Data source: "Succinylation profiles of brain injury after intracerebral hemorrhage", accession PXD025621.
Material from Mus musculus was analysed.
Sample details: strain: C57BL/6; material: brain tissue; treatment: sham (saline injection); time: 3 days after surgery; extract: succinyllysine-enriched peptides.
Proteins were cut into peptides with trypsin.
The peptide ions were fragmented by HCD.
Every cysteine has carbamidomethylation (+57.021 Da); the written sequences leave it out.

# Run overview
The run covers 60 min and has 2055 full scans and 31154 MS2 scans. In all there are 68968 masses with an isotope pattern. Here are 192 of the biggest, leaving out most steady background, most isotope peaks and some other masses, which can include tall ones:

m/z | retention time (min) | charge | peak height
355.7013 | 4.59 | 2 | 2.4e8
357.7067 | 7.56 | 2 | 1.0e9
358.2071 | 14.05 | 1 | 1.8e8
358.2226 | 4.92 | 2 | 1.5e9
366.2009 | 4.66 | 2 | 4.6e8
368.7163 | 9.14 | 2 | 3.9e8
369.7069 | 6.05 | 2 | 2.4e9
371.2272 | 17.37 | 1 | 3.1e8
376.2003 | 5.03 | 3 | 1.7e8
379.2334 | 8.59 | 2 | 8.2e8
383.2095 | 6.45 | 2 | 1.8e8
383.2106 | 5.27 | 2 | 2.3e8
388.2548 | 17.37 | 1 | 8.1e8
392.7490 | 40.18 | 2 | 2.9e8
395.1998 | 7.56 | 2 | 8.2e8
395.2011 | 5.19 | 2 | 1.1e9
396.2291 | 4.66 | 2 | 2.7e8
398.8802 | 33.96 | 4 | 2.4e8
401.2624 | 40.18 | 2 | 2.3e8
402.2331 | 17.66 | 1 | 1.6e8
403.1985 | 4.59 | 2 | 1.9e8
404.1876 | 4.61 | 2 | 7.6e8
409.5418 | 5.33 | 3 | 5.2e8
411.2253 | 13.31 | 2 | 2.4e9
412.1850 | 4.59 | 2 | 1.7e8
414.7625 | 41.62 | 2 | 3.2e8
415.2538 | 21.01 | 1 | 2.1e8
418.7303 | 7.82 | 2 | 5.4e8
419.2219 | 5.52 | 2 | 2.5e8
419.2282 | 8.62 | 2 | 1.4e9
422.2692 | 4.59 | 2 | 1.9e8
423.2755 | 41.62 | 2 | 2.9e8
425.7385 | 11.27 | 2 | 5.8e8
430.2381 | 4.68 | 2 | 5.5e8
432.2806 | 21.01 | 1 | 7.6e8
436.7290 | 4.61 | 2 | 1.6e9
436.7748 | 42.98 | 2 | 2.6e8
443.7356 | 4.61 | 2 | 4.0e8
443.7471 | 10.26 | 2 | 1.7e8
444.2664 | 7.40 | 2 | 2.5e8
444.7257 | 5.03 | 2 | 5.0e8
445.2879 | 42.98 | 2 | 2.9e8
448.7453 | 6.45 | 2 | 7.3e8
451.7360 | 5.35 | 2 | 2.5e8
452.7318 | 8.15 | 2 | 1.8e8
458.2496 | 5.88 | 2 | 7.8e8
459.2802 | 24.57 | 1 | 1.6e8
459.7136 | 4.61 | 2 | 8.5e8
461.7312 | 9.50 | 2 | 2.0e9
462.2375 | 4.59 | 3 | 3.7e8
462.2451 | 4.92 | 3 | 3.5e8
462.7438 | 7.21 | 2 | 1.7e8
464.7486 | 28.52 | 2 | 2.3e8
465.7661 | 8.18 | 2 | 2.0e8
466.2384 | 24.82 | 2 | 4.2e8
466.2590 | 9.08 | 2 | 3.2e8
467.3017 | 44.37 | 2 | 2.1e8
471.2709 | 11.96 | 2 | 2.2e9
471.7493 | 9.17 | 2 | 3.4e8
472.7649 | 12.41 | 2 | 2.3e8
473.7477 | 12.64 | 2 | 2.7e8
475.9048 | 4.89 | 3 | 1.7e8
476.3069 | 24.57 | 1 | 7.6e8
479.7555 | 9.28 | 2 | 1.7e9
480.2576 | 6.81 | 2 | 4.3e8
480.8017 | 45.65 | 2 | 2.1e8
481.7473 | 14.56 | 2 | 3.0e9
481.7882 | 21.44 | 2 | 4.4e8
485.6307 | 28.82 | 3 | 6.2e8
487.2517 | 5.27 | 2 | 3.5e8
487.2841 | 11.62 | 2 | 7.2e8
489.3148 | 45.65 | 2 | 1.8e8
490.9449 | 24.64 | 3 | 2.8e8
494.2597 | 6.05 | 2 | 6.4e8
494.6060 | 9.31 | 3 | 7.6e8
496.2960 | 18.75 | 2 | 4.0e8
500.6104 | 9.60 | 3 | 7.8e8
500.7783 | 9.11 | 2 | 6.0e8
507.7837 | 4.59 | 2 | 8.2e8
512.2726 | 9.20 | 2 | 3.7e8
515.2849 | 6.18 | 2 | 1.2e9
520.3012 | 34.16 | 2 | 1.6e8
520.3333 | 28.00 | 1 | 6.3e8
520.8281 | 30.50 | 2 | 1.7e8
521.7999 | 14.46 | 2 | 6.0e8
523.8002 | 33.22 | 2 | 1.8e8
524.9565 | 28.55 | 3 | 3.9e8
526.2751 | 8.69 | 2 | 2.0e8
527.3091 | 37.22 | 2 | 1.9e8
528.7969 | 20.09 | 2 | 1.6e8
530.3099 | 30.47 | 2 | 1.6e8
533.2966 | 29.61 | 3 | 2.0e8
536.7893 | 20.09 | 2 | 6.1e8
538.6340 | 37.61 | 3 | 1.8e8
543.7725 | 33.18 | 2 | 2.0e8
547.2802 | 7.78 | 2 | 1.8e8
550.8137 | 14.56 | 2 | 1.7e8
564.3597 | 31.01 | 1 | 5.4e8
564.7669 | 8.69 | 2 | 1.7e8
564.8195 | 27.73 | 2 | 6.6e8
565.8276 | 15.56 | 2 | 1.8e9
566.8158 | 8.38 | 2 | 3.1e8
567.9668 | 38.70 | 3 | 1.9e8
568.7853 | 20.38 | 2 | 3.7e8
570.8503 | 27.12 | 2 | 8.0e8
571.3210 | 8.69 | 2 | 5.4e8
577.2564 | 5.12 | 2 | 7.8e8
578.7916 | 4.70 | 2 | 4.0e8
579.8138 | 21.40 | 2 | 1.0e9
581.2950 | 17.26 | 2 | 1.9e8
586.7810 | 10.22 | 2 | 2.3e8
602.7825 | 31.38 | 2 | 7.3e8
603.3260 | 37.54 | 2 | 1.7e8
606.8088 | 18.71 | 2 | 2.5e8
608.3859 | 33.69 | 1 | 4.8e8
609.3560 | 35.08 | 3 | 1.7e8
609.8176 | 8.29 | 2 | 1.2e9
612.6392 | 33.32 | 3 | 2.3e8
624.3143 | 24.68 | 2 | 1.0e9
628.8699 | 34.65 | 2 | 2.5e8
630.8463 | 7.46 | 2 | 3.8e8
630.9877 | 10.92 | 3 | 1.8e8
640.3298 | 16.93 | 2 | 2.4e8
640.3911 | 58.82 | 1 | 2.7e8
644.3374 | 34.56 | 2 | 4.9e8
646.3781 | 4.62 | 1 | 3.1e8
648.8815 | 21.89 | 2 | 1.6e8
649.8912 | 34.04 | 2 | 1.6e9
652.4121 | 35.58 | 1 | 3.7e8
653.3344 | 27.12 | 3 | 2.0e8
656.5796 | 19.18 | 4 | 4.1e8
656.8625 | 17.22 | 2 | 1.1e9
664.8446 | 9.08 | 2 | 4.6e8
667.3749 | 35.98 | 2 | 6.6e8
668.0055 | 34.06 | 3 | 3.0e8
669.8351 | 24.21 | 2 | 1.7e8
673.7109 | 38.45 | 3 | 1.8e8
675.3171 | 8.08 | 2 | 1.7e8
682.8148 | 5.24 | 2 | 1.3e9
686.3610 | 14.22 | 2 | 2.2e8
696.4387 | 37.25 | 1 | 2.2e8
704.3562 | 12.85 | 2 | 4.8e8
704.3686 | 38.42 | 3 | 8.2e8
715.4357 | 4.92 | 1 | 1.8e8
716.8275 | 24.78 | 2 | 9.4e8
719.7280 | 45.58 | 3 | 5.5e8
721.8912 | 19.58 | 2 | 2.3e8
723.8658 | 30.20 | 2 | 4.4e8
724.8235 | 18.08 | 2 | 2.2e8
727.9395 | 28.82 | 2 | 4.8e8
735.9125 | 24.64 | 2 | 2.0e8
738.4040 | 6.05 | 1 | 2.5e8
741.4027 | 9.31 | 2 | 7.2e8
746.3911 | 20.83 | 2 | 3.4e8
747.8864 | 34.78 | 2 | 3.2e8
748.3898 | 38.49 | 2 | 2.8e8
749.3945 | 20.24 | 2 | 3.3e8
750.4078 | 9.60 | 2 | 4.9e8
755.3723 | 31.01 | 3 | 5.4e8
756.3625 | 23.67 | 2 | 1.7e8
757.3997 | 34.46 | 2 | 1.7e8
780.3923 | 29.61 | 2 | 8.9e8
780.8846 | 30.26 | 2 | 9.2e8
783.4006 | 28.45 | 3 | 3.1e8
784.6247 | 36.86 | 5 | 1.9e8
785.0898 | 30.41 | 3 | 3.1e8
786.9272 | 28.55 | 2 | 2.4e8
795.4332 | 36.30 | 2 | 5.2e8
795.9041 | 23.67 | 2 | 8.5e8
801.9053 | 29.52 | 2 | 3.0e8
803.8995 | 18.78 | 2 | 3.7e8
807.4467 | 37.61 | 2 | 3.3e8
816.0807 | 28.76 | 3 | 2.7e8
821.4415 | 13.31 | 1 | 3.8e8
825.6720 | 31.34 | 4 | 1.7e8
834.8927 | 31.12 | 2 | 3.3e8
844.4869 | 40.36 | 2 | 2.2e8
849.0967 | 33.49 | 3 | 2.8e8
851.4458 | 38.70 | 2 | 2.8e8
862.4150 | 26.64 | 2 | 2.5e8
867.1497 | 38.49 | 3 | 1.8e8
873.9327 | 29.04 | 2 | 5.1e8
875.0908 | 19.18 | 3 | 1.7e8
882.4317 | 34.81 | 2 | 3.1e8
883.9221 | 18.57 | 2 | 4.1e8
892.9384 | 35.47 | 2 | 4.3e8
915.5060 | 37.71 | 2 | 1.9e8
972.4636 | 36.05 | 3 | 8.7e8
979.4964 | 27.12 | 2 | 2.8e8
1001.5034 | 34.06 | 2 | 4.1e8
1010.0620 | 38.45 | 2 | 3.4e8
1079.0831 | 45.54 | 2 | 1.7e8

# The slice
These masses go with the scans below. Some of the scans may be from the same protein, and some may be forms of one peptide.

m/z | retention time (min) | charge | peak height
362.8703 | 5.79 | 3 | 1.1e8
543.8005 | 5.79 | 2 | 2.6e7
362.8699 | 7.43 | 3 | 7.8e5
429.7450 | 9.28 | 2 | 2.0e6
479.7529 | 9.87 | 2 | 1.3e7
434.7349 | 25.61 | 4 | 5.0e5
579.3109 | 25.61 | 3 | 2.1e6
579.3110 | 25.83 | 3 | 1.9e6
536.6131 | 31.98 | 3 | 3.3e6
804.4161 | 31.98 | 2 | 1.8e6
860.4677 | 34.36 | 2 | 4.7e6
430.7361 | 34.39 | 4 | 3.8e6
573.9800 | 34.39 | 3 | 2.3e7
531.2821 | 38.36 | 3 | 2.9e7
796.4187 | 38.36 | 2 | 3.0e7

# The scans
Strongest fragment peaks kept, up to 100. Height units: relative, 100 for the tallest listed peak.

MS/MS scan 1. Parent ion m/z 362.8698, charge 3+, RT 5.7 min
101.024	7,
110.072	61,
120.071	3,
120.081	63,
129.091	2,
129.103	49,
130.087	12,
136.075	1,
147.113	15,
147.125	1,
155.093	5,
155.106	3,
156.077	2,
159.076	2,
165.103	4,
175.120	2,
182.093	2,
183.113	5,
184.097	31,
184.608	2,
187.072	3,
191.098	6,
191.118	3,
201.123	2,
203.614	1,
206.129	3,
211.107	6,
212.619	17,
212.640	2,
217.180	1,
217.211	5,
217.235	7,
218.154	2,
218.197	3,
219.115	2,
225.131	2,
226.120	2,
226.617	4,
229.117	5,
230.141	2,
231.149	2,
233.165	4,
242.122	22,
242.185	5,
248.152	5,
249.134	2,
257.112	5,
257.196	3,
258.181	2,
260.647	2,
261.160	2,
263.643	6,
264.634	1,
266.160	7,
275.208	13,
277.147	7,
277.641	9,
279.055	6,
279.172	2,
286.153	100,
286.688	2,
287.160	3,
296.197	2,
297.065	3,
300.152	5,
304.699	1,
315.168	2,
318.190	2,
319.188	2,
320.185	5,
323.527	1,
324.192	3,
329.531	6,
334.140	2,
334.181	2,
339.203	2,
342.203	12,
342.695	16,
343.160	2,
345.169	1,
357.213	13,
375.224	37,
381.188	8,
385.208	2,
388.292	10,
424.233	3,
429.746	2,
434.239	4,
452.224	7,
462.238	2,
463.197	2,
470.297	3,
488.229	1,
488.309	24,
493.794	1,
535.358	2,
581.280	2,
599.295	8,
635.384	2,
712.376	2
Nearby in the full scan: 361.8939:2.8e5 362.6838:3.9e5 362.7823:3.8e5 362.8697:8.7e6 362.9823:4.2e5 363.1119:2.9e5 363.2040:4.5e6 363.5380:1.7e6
Peak labels: 147.113 -> y1, 375.224 -> y2, 488.309 -> y3, 635.384 -> y4, 318.190 -> y4^2, 266.160 -> b2, 381.188 -> b3, 191.098 -> b3^2, 452.224 -> b4, 226.617 -> b4^2, 599.295 -> b5, 300.152 -> b5^2, 712.376 -> b6, 129.103 -> y1-H2O, 130.087 -> y1-NH3, 357.213 -> y2-H2O, 470.297 -> y3-H2O, 248.152 -> b2-H2O, 249.134 -> b2-NH3, 182.093 -> b3-H2O^2, 581.280 -> b5-H2O, 462.238 -> b7-NH3^2, 424.233 -> a4, 315.168 -> int KDA, 334.140 -> int DAF, 110.072 -> Imm-H, 120.081 -> Imm-F
Hits:
1. HKDAFLK[Succinyl]K, confident

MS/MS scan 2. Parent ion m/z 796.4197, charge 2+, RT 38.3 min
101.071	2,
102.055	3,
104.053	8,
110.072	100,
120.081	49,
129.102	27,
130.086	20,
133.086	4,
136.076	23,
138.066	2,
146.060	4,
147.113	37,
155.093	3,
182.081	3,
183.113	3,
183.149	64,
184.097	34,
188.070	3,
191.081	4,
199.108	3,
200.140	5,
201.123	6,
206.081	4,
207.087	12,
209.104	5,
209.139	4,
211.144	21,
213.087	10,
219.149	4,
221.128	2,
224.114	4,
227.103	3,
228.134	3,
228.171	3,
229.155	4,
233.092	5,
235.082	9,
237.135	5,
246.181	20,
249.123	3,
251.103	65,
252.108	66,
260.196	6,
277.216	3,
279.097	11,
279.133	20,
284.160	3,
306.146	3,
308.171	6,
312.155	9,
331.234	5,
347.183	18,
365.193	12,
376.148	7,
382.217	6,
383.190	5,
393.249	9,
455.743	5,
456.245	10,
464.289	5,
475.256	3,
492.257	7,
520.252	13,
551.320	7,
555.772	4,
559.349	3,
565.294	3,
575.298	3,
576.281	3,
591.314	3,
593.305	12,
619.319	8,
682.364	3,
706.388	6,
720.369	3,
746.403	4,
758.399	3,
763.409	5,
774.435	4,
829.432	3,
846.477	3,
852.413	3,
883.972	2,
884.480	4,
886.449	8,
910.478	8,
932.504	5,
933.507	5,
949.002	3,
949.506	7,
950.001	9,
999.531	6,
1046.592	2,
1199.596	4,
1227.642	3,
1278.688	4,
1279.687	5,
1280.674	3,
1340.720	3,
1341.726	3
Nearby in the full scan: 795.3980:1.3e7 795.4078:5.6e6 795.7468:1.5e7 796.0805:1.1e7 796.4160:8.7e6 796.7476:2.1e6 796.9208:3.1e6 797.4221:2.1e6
Peak labels: 147.113 -> y1, 246.181 -> y2, 393.249 -> y3, 464.289 -> y4, 551.320 -> y5, 682.364 -> y6, 829.432 -> y7, 886.449 -> y8, 999.531 -> y9, 1227.642 -> y10, 1340.720 -> y11, 252.108 -> b2, 365.193 -> b3, 593.305 -> b4, 706.388 -> b5, 763.409 -> b6, 910.478 -> b7, 455.743 -> b7^2, 1199.596 -> b10, 129.102 -> y1-H2O, 130.086 -> y1-NH3, 228.171 -> y2-H2O, 229.155 -> y2-NH3, 235.082 -> b2-NH3, 347.183 -> b3-H2O, 575.298 -> b4-H2O, 576.281 -> b4-NH3, 555.772 -> b9-H2O^2, 224.114 -> a2, 200.140 -> int NL-CO, 228.134 -> int NL, 306.146 -> int SAF, 456.245 -> int NLK[Succinyl], 104.053 -> Imm-M, 110.072 -> Imm-H, 120.081 -> Imm-F, 1341.726 -> y11 isotope
Hits:
1. HNLK[Succinyl]LGFMSAFVK, confident

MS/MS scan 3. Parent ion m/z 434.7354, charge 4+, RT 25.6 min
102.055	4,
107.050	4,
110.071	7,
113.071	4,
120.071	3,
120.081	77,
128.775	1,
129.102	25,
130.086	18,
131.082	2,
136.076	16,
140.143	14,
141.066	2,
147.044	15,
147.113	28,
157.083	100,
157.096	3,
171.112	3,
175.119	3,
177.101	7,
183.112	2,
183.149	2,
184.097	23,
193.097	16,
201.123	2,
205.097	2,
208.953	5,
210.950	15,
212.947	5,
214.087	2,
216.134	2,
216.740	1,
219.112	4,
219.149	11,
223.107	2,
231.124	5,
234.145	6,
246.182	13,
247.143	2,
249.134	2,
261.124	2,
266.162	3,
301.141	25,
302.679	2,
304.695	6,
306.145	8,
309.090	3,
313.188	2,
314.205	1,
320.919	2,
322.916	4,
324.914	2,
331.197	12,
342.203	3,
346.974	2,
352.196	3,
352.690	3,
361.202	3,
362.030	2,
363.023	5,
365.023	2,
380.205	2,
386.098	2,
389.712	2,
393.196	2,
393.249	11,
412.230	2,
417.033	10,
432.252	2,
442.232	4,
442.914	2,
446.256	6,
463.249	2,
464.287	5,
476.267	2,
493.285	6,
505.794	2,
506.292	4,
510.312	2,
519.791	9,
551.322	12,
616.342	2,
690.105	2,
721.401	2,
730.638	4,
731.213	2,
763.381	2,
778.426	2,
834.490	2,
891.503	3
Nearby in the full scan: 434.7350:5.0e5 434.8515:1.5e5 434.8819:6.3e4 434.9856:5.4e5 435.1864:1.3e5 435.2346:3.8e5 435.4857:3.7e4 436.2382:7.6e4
Compared with scan 2, this peptide measures about 144.09 Da heavier. Recurring here: that scan's y1, y2, y3, y4 and y5.
Peak labels: 147.113 -> y1, 246.182 -> y2, 393.249 -> y3, 464.287 -> y4, 551.322 -> y5, 266.162 -> b2, 380.205 -> b3, 493.285 -> b4, 721.401 -> b5, 361.202 -> b5^2, 834.490 -> b6, 891.503 -> b7, 446.256 -> b7^2, 519.791 -> b8^2, 129.102 -> y1-H2O, 130.086 -> y1-NH3, 249.134 -> b2-NH3, 476.267 -> b4-NH3, 352.196 -> b5-H2O^2, 352.690 -> b5-NH3^2, 306.145 -> int SAF, 110.071 -> Imm-H, 120.081 -> Imm-F
Hits:
1. KHNLK[Succinyl]LGFM[Oxidation]SAFVK, confident

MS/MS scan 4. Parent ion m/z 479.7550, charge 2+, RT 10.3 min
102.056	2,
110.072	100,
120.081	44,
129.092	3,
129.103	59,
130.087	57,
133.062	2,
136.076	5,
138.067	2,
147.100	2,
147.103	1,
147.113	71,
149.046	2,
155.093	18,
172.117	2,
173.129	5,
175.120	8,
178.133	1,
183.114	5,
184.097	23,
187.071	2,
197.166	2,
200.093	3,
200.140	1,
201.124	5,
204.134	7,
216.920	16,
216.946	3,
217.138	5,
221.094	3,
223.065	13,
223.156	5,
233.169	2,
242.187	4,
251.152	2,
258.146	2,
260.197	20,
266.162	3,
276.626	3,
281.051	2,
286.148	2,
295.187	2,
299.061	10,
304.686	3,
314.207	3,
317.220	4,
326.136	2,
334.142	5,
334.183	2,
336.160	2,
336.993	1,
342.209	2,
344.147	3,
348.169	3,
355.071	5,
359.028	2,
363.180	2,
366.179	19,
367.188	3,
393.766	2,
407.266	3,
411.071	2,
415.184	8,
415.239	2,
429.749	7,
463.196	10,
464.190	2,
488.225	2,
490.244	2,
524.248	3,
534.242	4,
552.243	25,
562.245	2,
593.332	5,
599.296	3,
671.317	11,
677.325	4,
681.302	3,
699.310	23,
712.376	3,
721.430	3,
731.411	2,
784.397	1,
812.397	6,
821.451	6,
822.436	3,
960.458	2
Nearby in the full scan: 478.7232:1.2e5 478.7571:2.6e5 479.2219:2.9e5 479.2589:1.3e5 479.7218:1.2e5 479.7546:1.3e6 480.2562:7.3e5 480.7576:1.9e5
Peak labels: 147.113 -> y1, 260.197 -> y2, 407.266 -> y3, 593.332 -> y5, 821.451 -> y6, 366.179 -> b2, 552.243 -> b4, 276.626 -> b4^2, 699.310 -> b5, 812.397 -> b6, 129.103 -> y1-H2O, 130.087 -> y1-NH3, 242.187 -> y2-H2O, 348.169 -> b2-H2O, 463.196 -> b3-H2O, 681.302 -> b5-H2O, 524.248 -> a4, 671.317 -> a5, 784.397 -> a6, 187.071 -> int DA, 334.142 -> int DAF, 344.147 -> int K[Succinyl]D, 415.184 -> int K[Succinyl]DA, 110.072 -> Imm-H, 120.081 -> Imm-F
Hits:
1. HK[Succinyl]DAFLK, confident

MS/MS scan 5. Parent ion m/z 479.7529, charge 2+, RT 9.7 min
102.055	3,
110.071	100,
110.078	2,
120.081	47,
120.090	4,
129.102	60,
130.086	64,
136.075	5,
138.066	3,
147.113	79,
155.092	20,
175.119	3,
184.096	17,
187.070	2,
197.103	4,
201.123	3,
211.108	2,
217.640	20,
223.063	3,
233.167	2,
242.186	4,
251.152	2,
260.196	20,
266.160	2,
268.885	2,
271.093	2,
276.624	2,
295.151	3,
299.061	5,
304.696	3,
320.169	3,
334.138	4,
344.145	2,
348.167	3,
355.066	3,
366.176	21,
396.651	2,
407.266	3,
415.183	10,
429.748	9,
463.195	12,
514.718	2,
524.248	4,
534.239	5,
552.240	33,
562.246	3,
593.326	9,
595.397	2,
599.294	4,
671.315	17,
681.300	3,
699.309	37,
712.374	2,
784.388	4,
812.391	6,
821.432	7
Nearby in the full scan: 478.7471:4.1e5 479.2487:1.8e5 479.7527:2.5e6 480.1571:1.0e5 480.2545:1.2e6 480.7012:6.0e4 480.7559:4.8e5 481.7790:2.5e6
The same precursor as scan 4. Shared peaks include scan 4's b4^2, b5, b6, y1, y2, y3, y5 and y6.
Peak labels: 147.113 -> y1, 260.196 -> y2, 407.266 -> y3, 593.326 -> y5, 821.432 -> y6, 366.176 -> b2, 552.240 -> b4, 276.624 -> b4^2, 699.309 -> b5, 812.391 -> b6, 129.102 -> y1-H2O, 130.086 -> y1-NH3, 242.186 -> y2-H2O, 348.167 -> b2-H2O, 463.195 -> b3-H2O, 681.300 -> b5-H2O, 524.248 -> a4, 671.315 -> a5, 187.070 -> int DA, 334.138 -> int DAF, 344.145 -> int K[Succinyl]D, 415.183 -> int K[Succinyl]DA, 562.246 -> int K[Succinyl]DAF, 110.071 -> Imm-H, 120.081 -> Imm-F
Hits:
1. HK[Succinyl]DAFLK, confident

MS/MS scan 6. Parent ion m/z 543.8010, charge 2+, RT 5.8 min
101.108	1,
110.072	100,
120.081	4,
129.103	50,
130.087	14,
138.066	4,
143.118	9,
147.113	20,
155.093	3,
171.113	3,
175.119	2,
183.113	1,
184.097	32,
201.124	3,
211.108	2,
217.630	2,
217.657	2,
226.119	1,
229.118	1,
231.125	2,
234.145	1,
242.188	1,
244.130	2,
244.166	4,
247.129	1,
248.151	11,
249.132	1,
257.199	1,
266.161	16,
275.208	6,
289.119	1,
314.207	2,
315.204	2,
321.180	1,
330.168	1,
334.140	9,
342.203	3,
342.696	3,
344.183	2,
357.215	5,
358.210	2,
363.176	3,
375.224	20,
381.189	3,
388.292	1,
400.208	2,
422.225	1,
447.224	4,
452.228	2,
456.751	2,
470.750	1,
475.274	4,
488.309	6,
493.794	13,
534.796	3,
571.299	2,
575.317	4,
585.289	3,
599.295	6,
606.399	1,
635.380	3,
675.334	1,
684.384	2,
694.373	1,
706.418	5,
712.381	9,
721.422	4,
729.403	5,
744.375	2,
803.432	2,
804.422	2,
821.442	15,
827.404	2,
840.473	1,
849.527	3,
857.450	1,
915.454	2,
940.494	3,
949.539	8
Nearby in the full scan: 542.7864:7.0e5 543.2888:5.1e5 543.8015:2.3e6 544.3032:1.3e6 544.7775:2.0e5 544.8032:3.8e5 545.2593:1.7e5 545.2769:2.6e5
Same neutral mass as scan 1, at another charge and at about the same time. Shared peaks include that scan's b3, b4, b5, b6, y1, y2, y3 and y4.
Peak labels: 147.113 -> y1, 375.224 -> y2, 488.309 -> y3, 635.380 -> y4, 706.418 -> y5, 821.442 -> y6, 949.539 -> y7, 475.274 -> y7^2, 266.161 -> b2, 381.189 -> b3, 452.228 -> b4, 599.295 -> b5, 712.381 -> b6, 940.494 -> b7, 470.750 -> b7^2, 129.103 -> y1-H2O, 130.087 -> y1-NH3, 357.215 -> y2-H2O, 803.432 -> y6-H2O, 804.422 -> y6-NH3, 248.151 -> b2-H2O, 249.132 -> b2-NH3, 363.176 -> b3-H2O, 694.373 -> b6-H2O, 571.299 -> a5, 684.384 -> a6, 534.796 -> precursor-H2O^2, 244.130 -> int KD, 314.207 -> int LK[Succinyl]-CO, 334.140 -> int DAF, 342.203 -> int LK[Succinyl], 447.224 -> int DAFL, 101.108 -> Imm-K, 110.072 -> Imm-H, 120.081 -> Imm-F
Hits:
1. HKDAFLK[Succinyl]K, confident

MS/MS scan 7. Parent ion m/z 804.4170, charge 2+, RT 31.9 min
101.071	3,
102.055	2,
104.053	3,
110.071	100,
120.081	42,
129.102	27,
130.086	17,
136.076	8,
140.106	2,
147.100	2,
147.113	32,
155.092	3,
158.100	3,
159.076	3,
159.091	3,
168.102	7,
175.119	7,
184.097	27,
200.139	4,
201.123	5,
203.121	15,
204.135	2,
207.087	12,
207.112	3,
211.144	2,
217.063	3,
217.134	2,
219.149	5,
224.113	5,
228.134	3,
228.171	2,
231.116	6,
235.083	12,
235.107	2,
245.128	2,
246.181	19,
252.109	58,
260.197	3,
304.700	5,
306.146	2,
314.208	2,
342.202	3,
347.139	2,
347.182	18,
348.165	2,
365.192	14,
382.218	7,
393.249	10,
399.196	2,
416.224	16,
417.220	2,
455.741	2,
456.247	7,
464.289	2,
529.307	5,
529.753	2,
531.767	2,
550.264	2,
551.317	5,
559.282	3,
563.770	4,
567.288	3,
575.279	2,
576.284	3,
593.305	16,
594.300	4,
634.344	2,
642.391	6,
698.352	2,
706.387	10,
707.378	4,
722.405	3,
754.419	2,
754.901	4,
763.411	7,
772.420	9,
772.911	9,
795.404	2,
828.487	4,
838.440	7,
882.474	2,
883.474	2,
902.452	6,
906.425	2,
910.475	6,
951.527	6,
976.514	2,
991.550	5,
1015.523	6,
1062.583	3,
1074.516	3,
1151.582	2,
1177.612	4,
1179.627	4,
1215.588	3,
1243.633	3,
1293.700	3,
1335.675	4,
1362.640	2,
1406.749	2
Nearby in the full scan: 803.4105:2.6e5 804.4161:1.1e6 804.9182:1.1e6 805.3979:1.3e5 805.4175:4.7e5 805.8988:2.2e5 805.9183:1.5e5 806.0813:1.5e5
Compared with scan 2, this peptide measures about 15.99 Da heavier. Shared peaks include that scan's b6, b7, b7^2, y1, y2, y3, y4 and y5. Shifted by that mass: that scan's b10 to 1215.588, y6 to 698.352, y8 to 902.452, y9 to 1015.523, y10 to 1243.633.
Peak labels: 147.113 -> y1, 246.181 -> y2, 393.249 -> y3, 464.289 -> y4, 551.317 -> y5, 698.352 -> y6, 902.452 -> y8, 1015.523 -> y9, 1243.633 -> y10, 252.109 -> b2, 365.192 -> b3, 593.305 -> b4, 706.387 -> b5, 763.411 -> b6, 910.475 -> b7, 455.741 -> b7^2, 1215.588 -> b10, 1362.640 -> b11, 129.102 -> y1-H2O, 130.086 -> y1-NH3, 228.171 -> y2-H2O, 838.440 -> y8-CH4SO, 951.527 -> y9-CH4SO, 235.083 -> b2-NH3, 347.182 -> b3-H2O, 348.165 -> b3-NH3, 576.284 -> b4-NH3, 563.770 -> b9-H2O^2, 1151.582 -> b10-CH4SO, 224.113 -> a2, 772.420 -> precursor-CH4SO^2, 795.404 -> precursor-H2O^2, 159.076 -> int SA, 200.139 -> int NL-CO, 228.134 -> int NL, 306.146 -> int SAF, 314.208 -> int LK[Succinyl]-CO, 342.202 -> int LK[Succinyl], 456.247 -> int NLK[Succinyl], 104.053 -> Imm-M, 110.071 -> Imm-H, 120.081 -> Imm-F
Hits:
1. HNLK[Succinyl]LGFM[Oxidation]SAFVK, confident

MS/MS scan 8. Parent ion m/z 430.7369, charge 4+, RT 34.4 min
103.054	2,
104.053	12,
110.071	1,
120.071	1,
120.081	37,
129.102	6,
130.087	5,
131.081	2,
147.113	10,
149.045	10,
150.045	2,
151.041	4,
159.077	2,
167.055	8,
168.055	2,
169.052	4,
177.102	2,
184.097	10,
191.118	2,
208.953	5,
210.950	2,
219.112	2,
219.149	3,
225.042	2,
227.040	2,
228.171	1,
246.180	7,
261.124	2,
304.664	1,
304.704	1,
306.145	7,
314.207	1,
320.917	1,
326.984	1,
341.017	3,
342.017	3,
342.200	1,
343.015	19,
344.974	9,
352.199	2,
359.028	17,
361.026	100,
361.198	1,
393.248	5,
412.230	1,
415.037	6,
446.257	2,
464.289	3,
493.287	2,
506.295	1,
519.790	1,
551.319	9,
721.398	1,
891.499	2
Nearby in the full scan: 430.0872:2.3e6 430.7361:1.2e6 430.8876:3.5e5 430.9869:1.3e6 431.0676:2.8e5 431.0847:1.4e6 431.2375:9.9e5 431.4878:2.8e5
Against scan 3, this peptide measures about 15.99 Da lighter. Recurring here: that scan's b7, b7^2, b8^2, y1, y2, y3, y4 and y5.
Peak labels: 147.113 -> y1, 246.180 -> y2, 393.248 -> y3, 464.289 -> y4, 551.319 -> y5, 493.287 -> b4, 721.398 -> b5, 361.198 -> b5^2, 891.499 -> b7, 446.257 -> b7^2, 519.790 -> b8^2, 129.102 -> y1-H2O, 130.087 -> y1-NH3, 228.171 -> y2-H2O, 352.199 -> b5-H2O^2, 306.145 -> int SAF, 104.053 -> Imm-M, 110.071 -> Imm-H, 120.081 -> Imm-F
Hits:
1. KHNLK[Succinyl]LGFMSAFVK, fairly confident
2. K[Succinyl]HNLKLGFMSAFVK, doubtful
Same sequence; the site is what is uncertain.

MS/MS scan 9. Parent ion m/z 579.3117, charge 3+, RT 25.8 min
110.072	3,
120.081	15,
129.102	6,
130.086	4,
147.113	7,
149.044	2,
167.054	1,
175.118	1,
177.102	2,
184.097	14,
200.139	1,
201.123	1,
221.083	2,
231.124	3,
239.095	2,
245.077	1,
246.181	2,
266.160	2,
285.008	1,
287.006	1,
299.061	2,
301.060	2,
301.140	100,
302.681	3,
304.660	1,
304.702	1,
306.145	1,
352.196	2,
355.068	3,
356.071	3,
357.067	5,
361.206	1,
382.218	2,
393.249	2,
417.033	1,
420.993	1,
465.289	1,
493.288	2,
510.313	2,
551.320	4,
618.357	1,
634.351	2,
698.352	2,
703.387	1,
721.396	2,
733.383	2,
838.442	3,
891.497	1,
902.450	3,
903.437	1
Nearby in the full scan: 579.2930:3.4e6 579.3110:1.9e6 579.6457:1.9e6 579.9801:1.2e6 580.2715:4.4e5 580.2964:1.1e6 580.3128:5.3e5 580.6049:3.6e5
The same neutral mass as scan 3, at another charge and at about the same time. Shared peaks include that scan's b4, b5, b5^2, b7, y1, y2, y3 and y5.
Peak labels: 147.113 -> y1, 246.181 -> y2, 393.249 -> y3, 551.320 -> y5, 698.352 -> y6, 902.450 -> y8, 266.160 -> b2, 493.288 -> b4, 721.396 -> b5, 361.206 -> b5^2, 891.497 -> b7, 129.102 -> y1-H2O, 130.086 -> y1-NH3, 634.351 -> y6-CH4SO, 838.442 -> y8-CH4SO, 703.387 -> b5-H2O, 352.196 -> b5-H2O^2, 465.289 -> a4, 306.145 -> int SAF, 110.072 -> Imm-H, 120.081 -> Imm-F
Hits:
1. KHNLK[Succinyl]LGFM[Oxidation]SAFVK, confident

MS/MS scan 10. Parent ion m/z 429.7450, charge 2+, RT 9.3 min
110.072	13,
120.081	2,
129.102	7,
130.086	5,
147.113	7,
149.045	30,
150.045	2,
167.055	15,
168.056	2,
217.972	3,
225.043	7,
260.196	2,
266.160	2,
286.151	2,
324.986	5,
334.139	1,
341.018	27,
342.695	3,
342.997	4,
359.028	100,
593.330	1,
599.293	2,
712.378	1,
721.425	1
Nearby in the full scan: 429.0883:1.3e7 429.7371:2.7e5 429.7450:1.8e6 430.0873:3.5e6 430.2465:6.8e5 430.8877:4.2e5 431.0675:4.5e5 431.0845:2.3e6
Compared with scan 5, this peptide measures about 100.02 Da lighter. Recurring here: that scan's y1, y2 and y5. Shifted by that mass: scan 5's b2 to 266.160, b5 to 599.293, b6 to 712.378, y6 to 721.425.
Peak labels: 147.113 -> y1, 260.196 -> y2, 593.330 -> y5, 721.425 -> y6, 266.160 -> b2, 599.293 -> b5, 712.378 -> b6, 129.102 -> y1-H2O, 130.086 -> y1-NH3, 110.072 -> Imm-H, 120.081 -> Imm-F
Hits:
1. HKDAFLK, fairly confident

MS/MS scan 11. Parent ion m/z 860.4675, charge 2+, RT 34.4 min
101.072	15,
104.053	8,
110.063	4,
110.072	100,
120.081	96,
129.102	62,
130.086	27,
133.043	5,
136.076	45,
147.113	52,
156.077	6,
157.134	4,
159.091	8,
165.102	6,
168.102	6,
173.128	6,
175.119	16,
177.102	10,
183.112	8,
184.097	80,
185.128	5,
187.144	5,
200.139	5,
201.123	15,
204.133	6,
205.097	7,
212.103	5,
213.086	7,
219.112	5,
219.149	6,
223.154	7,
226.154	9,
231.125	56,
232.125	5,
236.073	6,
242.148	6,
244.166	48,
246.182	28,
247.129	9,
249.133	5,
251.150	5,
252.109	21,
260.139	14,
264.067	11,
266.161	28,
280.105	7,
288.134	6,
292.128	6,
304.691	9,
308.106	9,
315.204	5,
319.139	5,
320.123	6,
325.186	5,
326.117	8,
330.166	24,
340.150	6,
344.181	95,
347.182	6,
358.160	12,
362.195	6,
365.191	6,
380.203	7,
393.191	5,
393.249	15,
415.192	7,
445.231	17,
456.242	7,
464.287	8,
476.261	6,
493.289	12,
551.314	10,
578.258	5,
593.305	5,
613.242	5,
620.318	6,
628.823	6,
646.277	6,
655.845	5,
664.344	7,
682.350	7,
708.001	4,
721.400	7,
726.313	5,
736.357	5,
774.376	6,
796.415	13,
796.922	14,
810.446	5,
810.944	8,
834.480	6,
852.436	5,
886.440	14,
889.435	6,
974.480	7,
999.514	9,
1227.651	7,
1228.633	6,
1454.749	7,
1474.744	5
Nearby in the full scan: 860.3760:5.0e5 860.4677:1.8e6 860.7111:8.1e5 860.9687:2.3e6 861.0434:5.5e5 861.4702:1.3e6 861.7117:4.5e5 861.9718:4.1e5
The same neutral mass as scan 8, at another charge and at about the same time. Recurring here: that scan's b4, b5, y1, y2, y3, y4 and y5.
Peak labels: 147.113 -> y1, 246.182 -> y2, 393.249 -> y3, 464.287 -> y4, 551.314 -> y5, 682.350 -> y6, 886.440 -> y8, 999.514 -> y9, 1227.651 -> y10, 1454.749 -> y12, 796.415 -> y13^2, 266.161 -> b2, 380.203 -> b3, 493.289 -> b4, 721.400 -> b5, 834.480 -> b6, 628.823 -> b10^2, 664.344 -> b11^2, 1474.744 -> b12, 129.102 -> y1-H2O, 130.086 -> y1-NH3, 249.133 -> b2-NH3, 362.195 -> b3-H2O, 476.261 -> b4-NH3, 620.318 -> b10-NH3^2, 365.191 -> int HNL, 456.242 -> int NLK[Succinyl], 593.305 -> int HNLK[Succinyl], 104.053 -> Imm-M, 110.072 -> Imm-H, 120.081 -> Imm-F, 796.922 -> y13^2 isotope
Hits:
1. KHNLK[Succinyl]LGFMSAFVK, confident

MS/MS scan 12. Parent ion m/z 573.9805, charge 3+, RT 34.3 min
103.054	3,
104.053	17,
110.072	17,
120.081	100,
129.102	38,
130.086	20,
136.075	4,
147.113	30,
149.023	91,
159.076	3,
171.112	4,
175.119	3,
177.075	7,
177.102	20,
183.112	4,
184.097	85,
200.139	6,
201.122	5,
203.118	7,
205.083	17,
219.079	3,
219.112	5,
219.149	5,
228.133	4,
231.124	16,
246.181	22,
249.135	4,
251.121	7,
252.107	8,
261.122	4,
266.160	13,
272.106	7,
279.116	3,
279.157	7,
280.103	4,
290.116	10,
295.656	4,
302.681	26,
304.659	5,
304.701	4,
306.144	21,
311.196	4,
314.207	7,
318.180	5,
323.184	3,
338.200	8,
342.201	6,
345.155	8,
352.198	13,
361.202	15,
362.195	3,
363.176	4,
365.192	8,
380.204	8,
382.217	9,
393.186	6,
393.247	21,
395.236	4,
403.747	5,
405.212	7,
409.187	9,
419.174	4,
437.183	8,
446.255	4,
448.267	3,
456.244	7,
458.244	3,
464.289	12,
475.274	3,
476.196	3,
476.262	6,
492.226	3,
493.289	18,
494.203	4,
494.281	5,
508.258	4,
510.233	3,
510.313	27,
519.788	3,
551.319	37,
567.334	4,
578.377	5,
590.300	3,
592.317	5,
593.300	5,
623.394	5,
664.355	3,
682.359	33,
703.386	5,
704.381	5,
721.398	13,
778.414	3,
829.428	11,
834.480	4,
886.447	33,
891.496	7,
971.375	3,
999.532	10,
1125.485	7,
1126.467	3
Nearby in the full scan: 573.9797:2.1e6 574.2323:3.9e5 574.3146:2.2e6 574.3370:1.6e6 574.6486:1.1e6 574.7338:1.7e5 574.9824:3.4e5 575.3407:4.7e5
Same neutral mass as scan 11, in a different charge state and at about the same time. Recurring here: that scan's y1, y2, y3, y4, y5, y6, y8 and y9.
Peak labels: 147.113 -> y1, 246.181 -> y2, 393.247 -> y3, 464.289 -> y4, 551.319 -> y5, 682.359 -> y6, 829.428 -> y7, 886.447 -> y8, 999.532 -> y9, 266.160 -> b2, 380.204 -> b3, 493.289 -> b4, 721.398 -> b5, 361.202 -> b5^2, 834.480 -> b6, 891.496 -> b7, 446.255 -> b7^2, 519.788 -> b8^2, 129.102 -> y1-H2O, 130.086 -> y1-NH3, 249.135 -> b2-NH3, 362.195 -> b3-H2O, 363.176 -> b3-NH3, 475.274 -> b4-H2O, 476.262 -> b4-NH3, 703.386 -> b5-H2O, 352.198 -> b5-H2O^2, 778.414 -> b13-H2O^2, 159.076 -> int SA, 171.112 -> int LG, 200.139 -> int NL-CO, 219.079 -> int MS, 219.112 -> int AF, 228.133 -> int NL, 251.121 -> int FM-CO, 252.107 -> int HN, 272.106 -> int MSA-H2O, 279.116 -> int FM, 290.116 -> int MSA, 306.144 -> int SAF, 314.207 -> int LK[Succinyl]-CO, 318.180 -> int LGF, 342.201 -> int LK[Succinyl], 365.192 -> int HNL, 405.212 -> int SAFV, 437.183 -> int FMSA, 456.244 -> int NLK[Succinyl], 593.300 -> int HNLK[Succinyl], 104.053 -> Imm-M, 110.072 -> Imm-H, 120.081 -> Imm-F
Hits:
1. KHNLK[Succinyl]LGFMSAFVK, confident

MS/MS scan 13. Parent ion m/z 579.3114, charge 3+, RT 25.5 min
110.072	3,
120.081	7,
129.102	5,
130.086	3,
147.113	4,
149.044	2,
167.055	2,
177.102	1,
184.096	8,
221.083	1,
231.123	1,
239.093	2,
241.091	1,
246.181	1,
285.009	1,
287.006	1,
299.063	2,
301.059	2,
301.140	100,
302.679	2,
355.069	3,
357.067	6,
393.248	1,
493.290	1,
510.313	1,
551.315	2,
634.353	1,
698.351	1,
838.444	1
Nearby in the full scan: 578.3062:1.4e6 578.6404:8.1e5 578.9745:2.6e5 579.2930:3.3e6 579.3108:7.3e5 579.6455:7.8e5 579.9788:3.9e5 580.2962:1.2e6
Same neutral mass as scan 3, in a different charge state and at about the same time. Shared peaks include that scan's b4, y1, y2, y3 and y5.
Peak labels: 147.113 -> y1, 246.181 -> y2, 393.248 -> y3, 551.315 -> y5, 698.351 -> y6, 493.290 -> b4, 129.102 -> y1-H2O, 130.086 -> y1-NH3, 634.353 -> y6-CH4SO, 838.444 -> y8-CH4SO, 110.072 -> Imm-H, 120.081 -> Imm-F
Hits:
1. KHNLK[Succinyl]LGFM[Oxidation]SAFVK, leaning
2. K[Succinyl]HNLKLGFM[Oxidation]SAFVK, doubtful
Same sequence; the site is what is uncertain.

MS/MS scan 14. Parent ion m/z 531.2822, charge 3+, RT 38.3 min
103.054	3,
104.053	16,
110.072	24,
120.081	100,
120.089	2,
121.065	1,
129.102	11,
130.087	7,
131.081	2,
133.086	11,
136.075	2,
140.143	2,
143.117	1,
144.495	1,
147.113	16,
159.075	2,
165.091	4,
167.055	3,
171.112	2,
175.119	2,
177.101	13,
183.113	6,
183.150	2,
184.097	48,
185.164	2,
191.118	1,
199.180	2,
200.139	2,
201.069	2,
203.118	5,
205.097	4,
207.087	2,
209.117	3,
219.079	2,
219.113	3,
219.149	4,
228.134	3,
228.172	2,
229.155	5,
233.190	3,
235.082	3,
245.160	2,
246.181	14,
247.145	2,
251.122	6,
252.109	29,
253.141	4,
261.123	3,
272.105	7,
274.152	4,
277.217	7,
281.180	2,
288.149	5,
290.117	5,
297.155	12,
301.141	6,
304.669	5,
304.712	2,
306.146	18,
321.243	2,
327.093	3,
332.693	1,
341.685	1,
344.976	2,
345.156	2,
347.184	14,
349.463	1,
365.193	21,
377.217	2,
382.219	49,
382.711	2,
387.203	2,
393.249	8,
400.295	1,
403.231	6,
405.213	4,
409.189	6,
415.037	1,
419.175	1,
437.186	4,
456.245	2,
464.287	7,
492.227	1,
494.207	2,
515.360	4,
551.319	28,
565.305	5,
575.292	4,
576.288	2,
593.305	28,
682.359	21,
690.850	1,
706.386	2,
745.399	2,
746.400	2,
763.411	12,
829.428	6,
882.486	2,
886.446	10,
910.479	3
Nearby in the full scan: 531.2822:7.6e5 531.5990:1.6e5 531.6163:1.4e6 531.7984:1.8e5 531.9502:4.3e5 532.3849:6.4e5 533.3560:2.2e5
Same neutral mass as scan 2, in a different charge state and at about the same time. The peaks in common include that scan's y1, y2, y3, y4, y5, y6, y7 and y8.
Peak labels: 147.113 -> y1, 246.181 -> y2, 393.249 -> y3, 464.287 -> y4, 551.319 -> y5, 682.359 -> y6, 341.685 -> y6^2, 829.428 -> y7, 886.446 -> y8, 252.109 -> b2, 365.193 -> b3, 593.305 -> b4, 297.155 -> b4^2, 706.386 -> b5, 763.411 -> b6, 910.479 -> b7, 129.102 -> y1-H2O, 130.087 -> y1-NH3, 228.172 -> y2-H2O, 229.155 -> y2-NH3, 235.082 -> b2-NH3, 347.184 -> b3-H2O, 575.292 -> b4-H2O, 288.149 -> b4-H2O^2, 745.399 -> b6-H2O, 565.305 -> a4, 882.486 -> a7, 131.081 -> int SA-CO, 143.117 -> int LG-CO, 159.075 -> int SA, 171.112 -> int LG, 177.101 -> int GF-CO, 191.118 -> int AF-CO, 200.139 -> int NL-CO, 201.069 -> int MS-H2O, 205.097 -> int GF, 219.079 -> int MS, 219.113 -> int AF, 219.149 -> int FV-CO, 228.134 -> int NL, 247.145 -> int FV, 272.105 -> int MSA-H2O, 290.117 -> int MSA, 306.146 -> int SAF, 405.213 -> int SAFV, 437.186 -> int FMSA, 456.245 -> int NLK[Succinyl], 104.053 -> Imm-M, 110.072 -> Imm-H, 120.081 -> Imm-F
Hits:
1. HNLK[Succinyl]LGFMSAFVK, confident

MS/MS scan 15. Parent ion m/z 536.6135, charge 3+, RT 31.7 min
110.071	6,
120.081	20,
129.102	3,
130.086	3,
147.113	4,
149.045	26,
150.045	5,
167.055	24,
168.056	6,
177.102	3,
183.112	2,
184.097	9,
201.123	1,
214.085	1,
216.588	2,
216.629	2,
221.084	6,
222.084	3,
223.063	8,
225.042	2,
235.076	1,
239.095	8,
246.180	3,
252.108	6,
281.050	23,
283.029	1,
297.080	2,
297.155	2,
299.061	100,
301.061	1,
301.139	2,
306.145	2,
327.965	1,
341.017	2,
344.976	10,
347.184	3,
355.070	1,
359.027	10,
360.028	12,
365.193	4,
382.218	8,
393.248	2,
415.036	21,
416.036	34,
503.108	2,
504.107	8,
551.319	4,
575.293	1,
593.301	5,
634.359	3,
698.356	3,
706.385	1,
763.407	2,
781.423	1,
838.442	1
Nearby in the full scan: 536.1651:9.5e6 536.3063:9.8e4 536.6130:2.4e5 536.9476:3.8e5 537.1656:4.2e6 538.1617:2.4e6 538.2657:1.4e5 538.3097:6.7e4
The same neutral mass as scan 7, at another charge and at about the same time. The peaks in common include that scan's b4, b5, b6, y1, y2, y3, y5 and y6.
Peak labels: 147.113 -> y1, 246.180 -> y2, 393.248 -> y3, 551.319 -> y5, 698.356 -> y6, 252.108 -> b2, 365.193 -> b3, 593.301 -> b4, 297.155 -> b4^2, 706.385 -> b5, 763.407 -> b6, 129.102 -> y1-H2O, 130.086 -> y1-NH3, 781.423 -> y7-CH4SO, 838.442 -> y8-CH4SO, 347.184 -> b3-H2O, 575.293 -> b4-H2O, 110.071 -> Imm-H, 120.081 -> Imm-F
Hits:
1. HNLK[Succinyl]LGFM[Oxidation]SAFVK, confident

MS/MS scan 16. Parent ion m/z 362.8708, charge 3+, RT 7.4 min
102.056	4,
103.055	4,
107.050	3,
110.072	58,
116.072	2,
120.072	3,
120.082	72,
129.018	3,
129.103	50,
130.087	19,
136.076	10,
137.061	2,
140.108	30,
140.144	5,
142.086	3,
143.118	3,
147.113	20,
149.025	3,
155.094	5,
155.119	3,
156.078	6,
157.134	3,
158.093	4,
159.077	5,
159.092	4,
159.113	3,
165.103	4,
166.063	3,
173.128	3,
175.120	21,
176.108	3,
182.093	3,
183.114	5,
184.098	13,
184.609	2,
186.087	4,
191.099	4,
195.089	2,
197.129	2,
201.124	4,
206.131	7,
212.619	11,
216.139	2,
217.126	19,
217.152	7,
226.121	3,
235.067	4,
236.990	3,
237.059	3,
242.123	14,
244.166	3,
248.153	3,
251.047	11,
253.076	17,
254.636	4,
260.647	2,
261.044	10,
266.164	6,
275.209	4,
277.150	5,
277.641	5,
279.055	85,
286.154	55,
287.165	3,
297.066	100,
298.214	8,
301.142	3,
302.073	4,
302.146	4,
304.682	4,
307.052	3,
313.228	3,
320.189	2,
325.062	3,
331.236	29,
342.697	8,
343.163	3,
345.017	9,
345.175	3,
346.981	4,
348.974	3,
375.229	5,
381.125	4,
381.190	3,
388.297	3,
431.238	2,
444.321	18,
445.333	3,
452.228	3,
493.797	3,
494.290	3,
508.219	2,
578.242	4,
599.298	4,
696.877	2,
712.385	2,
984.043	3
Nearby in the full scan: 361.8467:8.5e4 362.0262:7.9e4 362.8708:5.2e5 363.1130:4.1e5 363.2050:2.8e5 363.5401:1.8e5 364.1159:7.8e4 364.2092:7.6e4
Same precursor as scan 1, but 2 min later. The peaks in common include scan 1's b2, b3, b3^2, b4, b5, b6, y1 and y2.
Peak labels: 147.113 -> y1, 375.229 -> y2, 266.164 -> b2, 381.190 -> b3, 191.099 -> b3^2, 452.228 -> b4, 599.298 -> b5, 712.385 -> b6, 129.103 -> y1-H2O, 130.087 -> y1-NH3, 248.153 -> b2-H2O, 182.093 -> b3-H2O^2, 110.072 -> Imm-H, 120.082 -> Imm-F
Hits:
1. HKDAFLK[Succinyl]K, fairly confident

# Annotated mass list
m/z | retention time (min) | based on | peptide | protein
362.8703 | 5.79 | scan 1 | HKDAFLK[Succinyl]K | Dlst
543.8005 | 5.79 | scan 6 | HKDAFLK[Succinyl]K | Dlst
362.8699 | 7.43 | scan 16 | HKDAFLK[Succinyl]K | Dlst
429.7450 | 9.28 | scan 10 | HKDAFLK | Dlst
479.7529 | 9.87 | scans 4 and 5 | HK[Succinyl]DAFLK | Dlst
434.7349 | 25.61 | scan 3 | KHNLK[Succinyl]LGFM[Oxidation]SAFVK | Dlst
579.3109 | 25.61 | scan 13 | KHNLK[Succinyl]LGFM[Oxidation]SAFVK (site uncertain) | Dlst
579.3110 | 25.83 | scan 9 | KHNLK[Succinyl]LGFM[Oxidation]SAFVK | Dlst
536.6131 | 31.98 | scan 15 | HNLK[Succinyl]LGFM[Oxidation]SAFVK | Dlst
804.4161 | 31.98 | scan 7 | HNLK[Succinyl]LGFM[Oxidation]SAFVK | Dlst
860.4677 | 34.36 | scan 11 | KHNLK[Succinyl]LGFMSAFVK | Dlst
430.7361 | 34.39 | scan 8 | KHNLK[Succinyl]LGFMSAFVK (site uncertain) | Dlst
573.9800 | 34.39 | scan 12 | KHNLK[Succinyl]LGFMSAFVK | Dlst
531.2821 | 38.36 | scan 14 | HNLK[Succinyl]LGFMSAFVK | Dlst
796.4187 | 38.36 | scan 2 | HNLK[Succinyl]LGFMSAFVK | Dlst

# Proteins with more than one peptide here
- Scans 1, 2, 3, 4, 5, 6, 7, 8, 9, 10, 11, 12, 13, 14, 15 and 16: 4 peptides of Dihydrolipoyllysine-residue succinyltransferase component of 2-oxoglutarate dehydrogenase complex, mitochondrial (Dlst, Q9D2G2). These scans cover residues 267-287 of its 454 residues.